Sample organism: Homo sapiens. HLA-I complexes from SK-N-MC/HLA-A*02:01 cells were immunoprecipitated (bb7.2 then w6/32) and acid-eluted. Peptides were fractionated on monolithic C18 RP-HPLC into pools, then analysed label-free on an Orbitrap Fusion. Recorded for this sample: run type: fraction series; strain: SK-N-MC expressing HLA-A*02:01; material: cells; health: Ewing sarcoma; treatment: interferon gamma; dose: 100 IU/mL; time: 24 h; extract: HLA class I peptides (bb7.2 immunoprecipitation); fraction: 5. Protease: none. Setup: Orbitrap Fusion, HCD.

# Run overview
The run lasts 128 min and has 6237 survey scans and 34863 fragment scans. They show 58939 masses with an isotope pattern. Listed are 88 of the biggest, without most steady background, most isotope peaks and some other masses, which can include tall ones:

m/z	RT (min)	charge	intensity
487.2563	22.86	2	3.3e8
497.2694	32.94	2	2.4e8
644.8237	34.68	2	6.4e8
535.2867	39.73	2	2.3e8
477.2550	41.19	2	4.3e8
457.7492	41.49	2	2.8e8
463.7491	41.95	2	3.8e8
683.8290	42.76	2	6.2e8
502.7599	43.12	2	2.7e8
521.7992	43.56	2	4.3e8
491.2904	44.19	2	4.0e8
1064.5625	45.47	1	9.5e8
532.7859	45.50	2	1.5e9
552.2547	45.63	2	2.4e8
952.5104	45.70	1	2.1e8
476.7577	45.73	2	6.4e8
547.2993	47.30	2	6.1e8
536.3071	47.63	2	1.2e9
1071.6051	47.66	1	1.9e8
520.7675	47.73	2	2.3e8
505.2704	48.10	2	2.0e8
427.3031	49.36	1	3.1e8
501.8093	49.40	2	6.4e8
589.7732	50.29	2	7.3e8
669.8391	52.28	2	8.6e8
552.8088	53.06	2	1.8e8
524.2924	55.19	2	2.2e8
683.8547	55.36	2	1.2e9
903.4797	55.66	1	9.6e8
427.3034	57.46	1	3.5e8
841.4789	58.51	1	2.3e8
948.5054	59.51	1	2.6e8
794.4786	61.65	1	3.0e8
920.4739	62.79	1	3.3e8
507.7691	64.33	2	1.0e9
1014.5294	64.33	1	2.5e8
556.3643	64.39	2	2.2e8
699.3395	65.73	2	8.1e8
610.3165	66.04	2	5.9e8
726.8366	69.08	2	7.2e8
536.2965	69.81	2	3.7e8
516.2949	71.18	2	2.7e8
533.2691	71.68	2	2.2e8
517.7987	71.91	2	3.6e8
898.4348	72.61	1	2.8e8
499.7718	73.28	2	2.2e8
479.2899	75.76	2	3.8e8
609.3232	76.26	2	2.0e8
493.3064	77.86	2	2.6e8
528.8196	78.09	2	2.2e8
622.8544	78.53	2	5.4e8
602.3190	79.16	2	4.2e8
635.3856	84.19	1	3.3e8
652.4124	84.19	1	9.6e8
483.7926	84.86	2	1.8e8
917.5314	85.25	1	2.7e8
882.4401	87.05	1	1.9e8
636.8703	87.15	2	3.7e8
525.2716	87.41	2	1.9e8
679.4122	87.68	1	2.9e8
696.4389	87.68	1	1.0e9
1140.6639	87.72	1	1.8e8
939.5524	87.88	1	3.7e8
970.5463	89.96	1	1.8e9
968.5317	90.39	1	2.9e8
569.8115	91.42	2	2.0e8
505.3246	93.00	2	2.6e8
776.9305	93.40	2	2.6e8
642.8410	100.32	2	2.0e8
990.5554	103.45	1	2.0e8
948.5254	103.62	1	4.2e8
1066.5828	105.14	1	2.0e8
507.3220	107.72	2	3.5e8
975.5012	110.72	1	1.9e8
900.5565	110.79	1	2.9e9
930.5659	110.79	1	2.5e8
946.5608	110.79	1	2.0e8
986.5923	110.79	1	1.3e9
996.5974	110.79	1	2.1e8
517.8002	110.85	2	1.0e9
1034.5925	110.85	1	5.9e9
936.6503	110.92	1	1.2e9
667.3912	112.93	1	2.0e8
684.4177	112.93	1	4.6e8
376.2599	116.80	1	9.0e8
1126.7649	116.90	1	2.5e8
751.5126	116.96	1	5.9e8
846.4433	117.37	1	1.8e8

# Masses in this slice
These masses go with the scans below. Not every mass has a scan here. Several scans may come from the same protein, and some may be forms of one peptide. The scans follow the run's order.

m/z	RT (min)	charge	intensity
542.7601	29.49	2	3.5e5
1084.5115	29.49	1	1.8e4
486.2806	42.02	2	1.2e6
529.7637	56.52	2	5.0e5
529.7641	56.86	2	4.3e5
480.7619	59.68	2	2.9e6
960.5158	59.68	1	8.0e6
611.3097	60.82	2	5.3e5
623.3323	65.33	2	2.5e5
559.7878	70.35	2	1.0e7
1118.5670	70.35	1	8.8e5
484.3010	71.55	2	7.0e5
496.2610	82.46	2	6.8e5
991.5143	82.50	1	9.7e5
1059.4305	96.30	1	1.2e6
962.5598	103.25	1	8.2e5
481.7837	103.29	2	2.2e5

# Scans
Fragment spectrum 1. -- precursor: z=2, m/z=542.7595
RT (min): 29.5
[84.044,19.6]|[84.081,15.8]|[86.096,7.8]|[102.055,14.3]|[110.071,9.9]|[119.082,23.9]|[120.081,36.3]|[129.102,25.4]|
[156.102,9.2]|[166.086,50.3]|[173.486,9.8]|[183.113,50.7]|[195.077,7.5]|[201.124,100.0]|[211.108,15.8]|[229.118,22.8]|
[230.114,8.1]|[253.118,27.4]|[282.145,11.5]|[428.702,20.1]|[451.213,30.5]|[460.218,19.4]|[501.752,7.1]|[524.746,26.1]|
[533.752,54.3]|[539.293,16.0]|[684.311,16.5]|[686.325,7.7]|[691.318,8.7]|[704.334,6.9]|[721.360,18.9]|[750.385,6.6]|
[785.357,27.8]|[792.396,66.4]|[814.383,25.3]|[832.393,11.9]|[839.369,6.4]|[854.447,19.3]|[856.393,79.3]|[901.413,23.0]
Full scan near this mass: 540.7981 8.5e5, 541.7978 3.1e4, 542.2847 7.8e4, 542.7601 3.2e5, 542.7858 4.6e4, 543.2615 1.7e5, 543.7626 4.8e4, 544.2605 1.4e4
Ranked matches:
#1 EVATRM[Oxidation]QSF (99%)
Peak annotations: 166.086 = y(1) +F; 253.118 = y(2) +S; 684.311 = y(5) +RM[Oxidation]Q; 785.357 = y(6) +T; 856.393 = y(7) +A; 428.702 = y(7)²⁺; 229.118 = b(2) +EV; 704.334 = b(6); 832.393 = b(7) +Q; 460.218 = b(8)²⁺ +S; 721.360 = y(6)-CH4SO; 792.396 = y(7)-CH4SO; 839.369 = y(7)-NH3; 211.108 = b(2)-H2O; 282.145 = b(3)-H2O; 539.293 = b(5)-H2O; 686.325 = b(6)-H2O; 814.383 = b(7)-H2O; 901.413 = b(8)-H2O; 451.213 = b(8)-H2O²⁺; 102.055 = a(1); 201.124 = a(2); 533.752 = p-H2O²⁺; 84.044 = Imm-E-H2O; 120.081 = Imm-F

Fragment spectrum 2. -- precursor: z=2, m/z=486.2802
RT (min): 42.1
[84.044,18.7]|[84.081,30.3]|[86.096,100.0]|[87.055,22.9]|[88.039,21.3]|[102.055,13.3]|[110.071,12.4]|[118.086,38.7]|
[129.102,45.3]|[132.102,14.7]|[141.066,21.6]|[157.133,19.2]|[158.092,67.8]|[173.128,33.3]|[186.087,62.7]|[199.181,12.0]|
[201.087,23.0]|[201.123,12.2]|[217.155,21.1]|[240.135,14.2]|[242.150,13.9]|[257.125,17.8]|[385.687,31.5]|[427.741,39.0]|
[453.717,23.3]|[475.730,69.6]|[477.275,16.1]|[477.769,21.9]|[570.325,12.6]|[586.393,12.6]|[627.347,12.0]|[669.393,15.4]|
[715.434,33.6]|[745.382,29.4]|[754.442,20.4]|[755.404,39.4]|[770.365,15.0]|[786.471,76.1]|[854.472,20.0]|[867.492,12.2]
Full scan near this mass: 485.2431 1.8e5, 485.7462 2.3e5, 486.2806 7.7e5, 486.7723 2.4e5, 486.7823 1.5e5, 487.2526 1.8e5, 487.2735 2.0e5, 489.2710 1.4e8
Ranked matches:
#1 NAAEKLQVV (99%)
Peak annotations: 118.086 = y(1) +V; 217.155 = y(2) +V; 586.393 = y(5) +KLQ; 715.434 = y(6) +E; 786.471 = y(7) +A; 186.087 = b(2) +NA; 257.125 = b(3) +A; 627.347 = b(6) +EKL; 755.404 = b(7) +Q; 854.472 = b(8) +V; 427.741 = b(8)²⁺; 87.055 = a(1); 158.092 = a(2); 477.275 = p-H2O²⁺; 477.769 = p-NH3²⁺; 201.087 = internal-AE; 242.150 = internal-LQ; 84.044 = Imm-E-H2O; 84.081 = Imm-K-NH3; 86.096 = Imm-L/I; 102.055 = Imm-E

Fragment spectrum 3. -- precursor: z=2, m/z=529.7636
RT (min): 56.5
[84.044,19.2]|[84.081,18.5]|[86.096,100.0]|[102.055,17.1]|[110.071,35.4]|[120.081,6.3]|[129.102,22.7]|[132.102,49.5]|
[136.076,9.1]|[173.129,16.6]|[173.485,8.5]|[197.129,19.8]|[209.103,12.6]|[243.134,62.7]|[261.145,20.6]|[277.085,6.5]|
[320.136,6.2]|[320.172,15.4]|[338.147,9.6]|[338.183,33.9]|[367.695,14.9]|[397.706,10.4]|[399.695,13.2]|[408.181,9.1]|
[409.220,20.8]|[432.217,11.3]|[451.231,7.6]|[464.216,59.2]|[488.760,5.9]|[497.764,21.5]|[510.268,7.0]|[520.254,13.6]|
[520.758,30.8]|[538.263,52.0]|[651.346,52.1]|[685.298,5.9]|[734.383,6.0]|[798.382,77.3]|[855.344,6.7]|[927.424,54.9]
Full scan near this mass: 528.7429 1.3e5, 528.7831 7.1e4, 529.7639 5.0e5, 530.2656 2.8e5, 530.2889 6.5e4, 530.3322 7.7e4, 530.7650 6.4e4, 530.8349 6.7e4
Ranked matches:
#1 SLHAEIM[Oxidation]EL (99%)
Peak annotations: 132.102 = y(1) +L; 261.145 = y(2) +E; 408.181 = y(3) +M[Oxidation]; 338.183 = b(3) +SLH; 409.220 = b(4) +A; 538.263 = b(5) +E; 651.346 = b(6) +I; 798.382 = b(7) +M[Oxidation]; 399.695 = b(7)²⁺; 927.424 = b(8) +E; 464.216 = b(8)²⁺; 243.134 = y(2)-H2O; 320.172 = b(3)-H2O; 520.254 = b(5)-H2O; 734.383 = b(7)-CH4SO; 173.129 = a(2); 510.268 = a(5); 497.764 = p-CH4SO²⁺; 520.758 = p-H2O²⁺; 209.103 = internal-HA; 277.085 = internal-M[Oxidation]E; 320.136 = internal-HAE-H2O; 338.147 = internal-HAE; 451.231 = internal-LHAE; 84.044 = Imm-E-H2O; 86.096 = Imm-L/I; 102.055 = Imm-E; 110.071 = Imm-H

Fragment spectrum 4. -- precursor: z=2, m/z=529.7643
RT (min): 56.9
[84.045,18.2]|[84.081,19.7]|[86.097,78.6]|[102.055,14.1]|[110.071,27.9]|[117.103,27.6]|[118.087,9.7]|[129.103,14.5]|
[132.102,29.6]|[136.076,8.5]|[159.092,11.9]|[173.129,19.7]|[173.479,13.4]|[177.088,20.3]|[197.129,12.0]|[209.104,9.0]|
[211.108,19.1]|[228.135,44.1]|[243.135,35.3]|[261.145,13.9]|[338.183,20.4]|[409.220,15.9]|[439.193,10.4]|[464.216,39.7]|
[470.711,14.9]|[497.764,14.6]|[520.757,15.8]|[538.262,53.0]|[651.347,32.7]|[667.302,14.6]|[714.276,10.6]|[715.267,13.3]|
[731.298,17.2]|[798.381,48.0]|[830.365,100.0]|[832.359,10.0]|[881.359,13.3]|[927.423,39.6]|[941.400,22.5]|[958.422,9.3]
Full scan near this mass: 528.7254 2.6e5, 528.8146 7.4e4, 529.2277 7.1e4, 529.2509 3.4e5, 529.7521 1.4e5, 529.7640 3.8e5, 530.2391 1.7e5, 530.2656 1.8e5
Same precursor as scan 3 and at about the same time. Recurring here: scan 3's b(4), b(5), b(6), b(7), b(8), b(8)²⁺, y(1) and y(2).
Ranked matches:
#1 SLHAEIM[Oxidation]EL (99%)
Peak annotations: 132.102 = y(1) +L; 261.145 = y(2) +E; 338.183 = b(3) +SLH; 409.220 = b(4) +A; 538.262 = b(5) +E; 651.347 = b(6) +I; 798.381 = b(7) +M[Oxidation]; 927.423 = b(8) +E; 464.216 = b(8)²⁺; 243.135 = y(2)-H2O; 173.129 = a(2); 497.764 = p-CH4SO²⁺; 520.757 = p-H2O²⁺; 209.104 = internal-HA; 84.045 = Imm-E-H2O; 86.097 = Imm-L/I; 102.055 = Imm-E; 110.071 = Imm-H

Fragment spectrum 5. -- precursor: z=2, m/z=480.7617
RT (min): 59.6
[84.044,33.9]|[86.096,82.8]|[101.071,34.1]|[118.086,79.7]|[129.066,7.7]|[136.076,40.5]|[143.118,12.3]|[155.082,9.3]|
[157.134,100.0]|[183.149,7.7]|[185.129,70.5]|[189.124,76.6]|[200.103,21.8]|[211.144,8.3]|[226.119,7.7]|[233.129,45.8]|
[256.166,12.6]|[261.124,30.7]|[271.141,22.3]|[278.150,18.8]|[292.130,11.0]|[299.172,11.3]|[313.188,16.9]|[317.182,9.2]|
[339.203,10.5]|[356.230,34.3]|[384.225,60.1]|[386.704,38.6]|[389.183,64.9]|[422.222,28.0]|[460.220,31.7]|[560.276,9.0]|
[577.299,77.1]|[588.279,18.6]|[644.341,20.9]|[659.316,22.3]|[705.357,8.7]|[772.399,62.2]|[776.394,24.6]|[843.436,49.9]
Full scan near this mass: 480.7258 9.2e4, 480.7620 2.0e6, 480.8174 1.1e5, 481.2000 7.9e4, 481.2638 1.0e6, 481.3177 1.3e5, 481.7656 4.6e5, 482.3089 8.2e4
Ranked matches:
#1 ALAGAPYQAV (99%)
Peak annotations: 118.086 = y(1) +V; 189.124 = y(2) +A; 317.182 = y(3) +Q; 577.299 = y(5) +PY; 705.357 = y(7) +GA; 776.394 = y(8) +A; 185.129 = b(2) +AL; 256.166 = b(3) +A; 313.188 = b(4) +G; 384.225 = b(5) +A; 644.341 = b(7) +PY; 772.399 = b(8) +Q; 843.436 = b(9) +A; 299.172 = y(3)-H2O; 560.276 = y(5)-NH3; 157.134 = a(2); 356.230 = a(5); 129.066 = internal-AG; 200.103 = internal-QA; 226.119 = internal-GAP; 233.129 = internal-PY-CO; 261.124 = internal-PY; 292.130 = internal-YQ; 389.183 = internal-PYQ; 460.220 = internal-APYQ; 84.044 = Imm-Q-NH3; 86.096 = Imm-L/I; 101.071 = Imm-Q; 136.076 = Imm-Y

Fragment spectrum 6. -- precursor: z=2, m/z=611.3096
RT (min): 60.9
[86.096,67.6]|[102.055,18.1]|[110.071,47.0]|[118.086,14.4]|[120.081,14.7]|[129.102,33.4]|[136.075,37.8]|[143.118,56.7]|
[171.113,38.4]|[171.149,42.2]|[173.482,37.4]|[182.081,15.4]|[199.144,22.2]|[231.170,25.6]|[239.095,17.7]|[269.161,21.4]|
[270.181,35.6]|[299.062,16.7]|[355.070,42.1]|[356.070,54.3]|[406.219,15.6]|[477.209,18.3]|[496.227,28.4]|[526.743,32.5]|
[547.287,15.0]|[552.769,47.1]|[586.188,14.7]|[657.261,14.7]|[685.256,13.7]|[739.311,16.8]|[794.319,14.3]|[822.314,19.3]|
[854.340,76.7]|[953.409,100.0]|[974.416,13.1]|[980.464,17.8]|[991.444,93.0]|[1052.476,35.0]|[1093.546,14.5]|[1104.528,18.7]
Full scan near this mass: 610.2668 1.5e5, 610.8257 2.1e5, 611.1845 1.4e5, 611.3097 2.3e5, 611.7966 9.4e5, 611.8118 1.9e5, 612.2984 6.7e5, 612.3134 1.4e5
Ranked matches:
#1 VVYNASNNELV (90%)
Peak annotations: 118.086 = y(1) +V; 231.170 = y(2) +L; 199.144 = b(2) +VV; 547.287 = b(5) +YNA; 991.444 = b(9); 1104.528 = b(10) +L; 974.416 = b(9)-NH3; 171.149 = a(2); 86.096 = Imm-L/I; 102.055 = Imm-E; 136.075 = Imm-Y

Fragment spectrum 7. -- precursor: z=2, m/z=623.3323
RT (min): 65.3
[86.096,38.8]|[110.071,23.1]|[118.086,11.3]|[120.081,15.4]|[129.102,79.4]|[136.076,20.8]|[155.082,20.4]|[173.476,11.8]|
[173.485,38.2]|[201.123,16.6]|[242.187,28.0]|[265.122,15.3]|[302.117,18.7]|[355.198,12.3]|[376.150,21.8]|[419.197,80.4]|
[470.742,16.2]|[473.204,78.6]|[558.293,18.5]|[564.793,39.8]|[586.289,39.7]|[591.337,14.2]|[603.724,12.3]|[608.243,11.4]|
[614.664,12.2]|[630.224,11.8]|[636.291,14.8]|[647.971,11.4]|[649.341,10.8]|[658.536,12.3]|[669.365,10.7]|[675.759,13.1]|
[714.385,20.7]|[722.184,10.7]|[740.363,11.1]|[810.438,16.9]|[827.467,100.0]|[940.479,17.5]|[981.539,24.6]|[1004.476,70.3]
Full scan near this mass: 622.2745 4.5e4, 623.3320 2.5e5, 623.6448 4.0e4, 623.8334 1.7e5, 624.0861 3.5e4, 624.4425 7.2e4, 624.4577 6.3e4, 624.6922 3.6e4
Ranked matches:
#1 KLPPYDIPGM[Oxidation]V (99%)
Peak annotations: 118.086 = y(1) +V; 265.122 = y(2) +M[Oxidation]; 419.197 = y(4) +PG; 1004.476 = y(9); 242.187 = b(2) +KL; 714.385 = b(6); 827.467 = b(7) +I; 981.539 = b(9) +PG; 564.793 = b(10)²⁺ +M[Oxidation]; 201.123 = y(2)-CH4SO; 355.198 = y(4)-CH4SO; 940.479 = y(9)-CH4SO; 810.438 = b(7)-NH3; 591.337 = p-CH4SO²⁺; 155.082 = internal-PG; 302.117 = internal-PGM[Oxidation]; 376.150 = internal-PYD; 473.204 = internal-PPYD; 586.289 = internal-PPYDI; 86.096 = Imm-L/I; 136.076 = Imm-Y

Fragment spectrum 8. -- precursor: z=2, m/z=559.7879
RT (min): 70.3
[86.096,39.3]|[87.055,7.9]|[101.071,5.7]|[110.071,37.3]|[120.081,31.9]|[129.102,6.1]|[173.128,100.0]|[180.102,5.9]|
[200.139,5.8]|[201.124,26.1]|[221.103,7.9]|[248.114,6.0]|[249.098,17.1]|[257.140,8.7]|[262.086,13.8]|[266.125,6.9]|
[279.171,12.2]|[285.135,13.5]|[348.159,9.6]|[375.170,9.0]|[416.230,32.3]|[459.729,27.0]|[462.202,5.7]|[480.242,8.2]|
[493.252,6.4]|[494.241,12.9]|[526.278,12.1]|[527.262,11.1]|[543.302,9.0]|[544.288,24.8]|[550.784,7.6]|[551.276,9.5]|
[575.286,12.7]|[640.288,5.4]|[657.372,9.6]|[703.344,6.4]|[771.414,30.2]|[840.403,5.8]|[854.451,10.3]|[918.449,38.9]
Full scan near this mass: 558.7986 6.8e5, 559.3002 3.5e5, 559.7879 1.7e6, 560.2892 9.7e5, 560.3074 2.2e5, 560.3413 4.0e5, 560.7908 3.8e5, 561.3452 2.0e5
Ranked matches:
#1 SLM[Oxidation]NIQHFL (99%)
Peak annotations: 279.171 = y(2) +FL; 416.230 = y(3) +H; 544.288 = y(4) +Q; 657.372 = y(5) +I; 771.414 = y(6) +N; 918.449 = y(7) +M[Oxidation]; 459.729 = y(7)²⁺; 201.124 = b(2) +SL; 348.159 = b(3) +M[Oxidation]; 462.202 = b(4) +N; 575.286 = b(5) +I; 703.344 = b(6) +Q; 840.403 = b(7) +H; 494.241 = b(8)²⁺ +F; 526.278 = y(4)-H2O; 527.262 = y(4)-NH3; 854.451 = y(7)-CH4SO; 173.128 = a(2); 550.784 = p-H2O²⁺; 551.276 = p-NH3²⁺; 257.140 = internal-HF-CO; 262.086 = internal-M[Oxidation]N; 266.125 = internal-QH; 285.135 = internal-HF; 375.170 = internal-LM[Oxidation]N; 493.252 = internal-NIQH; 86.096 = Imm-L/I; 87.055 = Imm-N; 101.071 = Imm-Q; 110.071 = Imm-H; 120.081 = Imm-F

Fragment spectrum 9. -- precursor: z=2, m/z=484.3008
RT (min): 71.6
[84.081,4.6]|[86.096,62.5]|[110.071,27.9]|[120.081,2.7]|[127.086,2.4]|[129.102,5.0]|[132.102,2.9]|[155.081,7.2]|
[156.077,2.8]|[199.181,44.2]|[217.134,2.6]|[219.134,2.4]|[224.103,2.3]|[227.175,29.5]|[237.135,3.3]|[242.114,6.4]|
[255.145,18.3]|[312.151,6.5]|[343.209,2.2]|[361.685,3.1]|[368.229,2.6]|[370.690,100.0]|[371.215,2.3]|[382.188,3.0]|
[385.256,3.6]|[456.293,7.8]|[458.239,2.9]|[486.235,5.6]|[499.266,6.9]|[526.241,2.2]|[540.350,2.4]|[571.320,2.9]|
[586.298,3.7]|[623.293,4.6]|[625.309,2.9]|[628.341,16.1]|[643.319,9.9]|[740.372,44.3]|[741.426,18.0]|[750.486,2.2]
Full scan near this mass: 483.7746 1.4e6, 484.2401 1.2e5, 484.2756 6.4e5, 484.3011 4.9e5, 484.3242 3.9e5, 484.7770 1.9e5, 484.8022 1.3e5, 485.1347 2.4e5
Ranked matches:
#1 LLLGDAPRL (99%)
Peak annotations: 132.102 = y(1) +L; 385.256 = y(3) +PR; 456.293 = y(4) +A; 571.320 = y(5) +D; 628.341 = y(6) +G; 741.426 = y(7) +L; 371.215 = y(7)²⁺; 227.175 = b(2) +LL; 368.229 = y(3)-NH3; 199.181 = a(2); 86.096 = Imm-L/I

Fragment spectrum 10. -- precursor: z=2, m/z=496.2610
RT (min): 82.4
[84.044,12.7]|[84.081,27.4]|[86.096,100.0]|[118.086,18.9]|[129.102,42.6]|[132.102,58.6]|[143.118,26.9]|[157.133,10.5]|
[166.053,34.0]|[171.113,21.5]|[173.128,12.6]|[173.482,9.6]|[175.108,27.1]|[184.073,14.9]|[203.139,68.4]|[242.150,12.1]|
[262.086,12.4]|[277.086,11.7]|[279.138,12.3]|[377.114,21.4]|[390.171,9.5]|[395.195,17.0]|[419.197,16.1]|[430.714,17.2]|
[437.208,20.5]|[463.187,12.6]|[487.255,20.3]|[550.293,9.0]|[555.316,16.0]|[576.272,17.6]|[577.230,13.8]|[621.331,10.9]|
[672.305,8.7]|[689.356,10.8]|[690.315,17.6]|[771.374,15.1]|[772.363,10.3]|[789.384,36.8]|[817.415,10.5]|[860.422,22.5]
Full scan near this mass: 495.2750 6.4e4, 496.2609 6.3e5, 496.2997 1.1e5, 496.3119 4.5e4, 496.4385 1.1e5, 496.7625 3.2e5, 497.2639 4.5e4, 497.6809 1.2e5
Ranked matches:
#1 GLAEALGTLM[Oxidation] (99%)
Peak annotations: 166.053 = y(1) +M[Oxidation]; 279.138 = y(2) +L; 437.208 = y(4) +GT; 550.293 = y(5) +L; 621.331 = y(6) +A; 171.113 = b(2) +GL; 242.150 = b(3) +A; 555.316 = b(6) +EAL; 419.197 = y(4)-H2O; 143.118 = a(2); 487.255 = p-H2O²⁺; 84.044 = Imm-E-H2O; 86.096 = Imm-L/I
Apparently also in the isolation window: SIM[Oxidation]NDLVAL (2+, m/z 496.26): 132.102 = y(1); 203.139 = y(2); 577.230 = b(5); 690.315 = b(6); 789.384 = b(7); 860.422 = b(8)

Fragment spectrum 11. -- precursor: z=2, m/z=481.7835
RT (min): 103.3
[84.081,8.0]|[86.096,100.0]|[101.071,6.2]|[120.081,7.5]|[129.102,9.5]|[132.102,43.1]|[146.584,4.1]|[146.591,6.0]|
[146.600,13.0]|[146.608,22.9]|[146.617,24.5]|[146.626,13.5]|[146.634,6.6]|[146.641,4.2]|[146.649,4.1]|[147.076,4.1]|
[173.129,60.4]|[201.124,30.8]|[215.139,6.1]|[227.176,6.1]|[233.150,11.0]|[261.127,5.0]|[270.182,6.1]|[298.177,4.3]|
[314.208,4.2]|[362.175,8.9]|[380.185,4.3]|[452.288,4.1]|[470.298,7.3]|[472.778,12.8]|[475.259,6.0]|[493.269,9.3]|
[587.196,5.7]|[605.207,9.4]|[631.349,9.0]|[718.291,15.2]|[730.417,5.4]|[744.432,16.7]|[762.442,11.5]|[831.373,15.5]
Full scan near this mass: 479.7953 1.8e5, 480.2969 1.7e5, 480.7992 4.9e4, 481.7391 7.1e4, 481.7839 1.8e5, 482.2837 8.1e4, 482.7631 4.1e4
Ranked matches:
#1 TVLGVLM[Oxidation]TL (99%)
Peak annotations: 132.102 = y(1) +L; 233.150 = y(2) +T; 380.185 = y(3) +M[Oxidation]; 493.269 = y(4) +L; 762.442 = y(7) +LGV; 201.124 = b(2) +TV; 314.208 = b(3) +L; 470.298 = b(5) +GV; 730.417 = b(7) +LM[Oxidation]; 215.139 = y(2)-H2O; 362.175 = y(3)-H2O; 475.259 = y(4)-H2O; 631.349 = y(6)-H2O; 744.432 = y(7)-H2O; 452.288 = b(5)-H2O; 173.129 = a(2); 472.778 = p-H2O²⁺; 261.127 = internal-LM[Oxidation]; 270.182 = internal-VLG; 86.096 = Imm-L/I

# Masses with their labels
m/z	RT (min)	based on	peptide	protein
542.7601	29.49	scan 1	EVATRM[Oxidation]QSF	PHGDH
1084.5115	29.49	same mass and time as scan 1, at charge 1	EVATRM[Oxidation]QSF	PHGDH
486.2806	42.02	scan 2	NAAEKLQVV	PHGDH
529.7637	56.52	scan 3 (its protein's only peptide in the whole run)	SLHAEIM[Oxidation]EL	CHUK (rests on one peptide)
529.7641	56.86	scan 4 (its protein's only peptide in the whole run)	SLHAEIM[Oxidation]EL	CHUK (rests on one peptide)
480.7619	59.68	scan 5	ALAGAPYQAV	PHGDH
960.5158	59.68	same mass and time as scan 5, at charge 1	ALAGAPYQAV	PHGDH
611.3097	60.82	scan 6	VVYNASNNELV	RPS8
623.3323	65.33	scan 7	KLPPYDIPGM[Oxidation]V	NUP160
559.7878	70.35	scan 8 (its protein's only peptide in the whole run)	SLM[Oxidation]NIQHFL	BLTP3B (rests on one peptide)
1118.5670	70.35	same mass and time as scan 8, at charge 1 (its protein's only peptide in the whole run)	SLM[Oxidation]NIQHFL	BLTP3B (rests on one peptide)
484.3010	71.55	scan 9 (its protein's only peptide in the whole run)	LLLGDAPRL	ZBTB9 (rests on one peptide)
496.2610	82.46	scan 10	GLAEALGTLM[Oxidation]	PHGDH
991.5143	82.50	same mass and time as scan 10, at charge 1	GLAEALGTLM[Oxidation]	PHGDH
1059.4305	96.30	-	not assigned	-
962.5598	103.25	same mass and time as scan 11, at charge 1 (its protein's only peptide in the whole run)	TVLGVLM[Oxidation]TL	NEMP2 (rests on one peptide)
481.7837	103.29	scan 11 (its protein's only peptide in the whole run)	TVLGVLM[Oxidation]TL	NEMP2 (rests on one peptide)

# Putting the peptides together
- Scans 1, 2, 5 and 10: 4 peptides of D-3-phosphoglycerate dehydrogenase (PHGDH, O43175). These scans cover residues 65-73, 159-167, 334-343 and 426-435 of its 533 residues.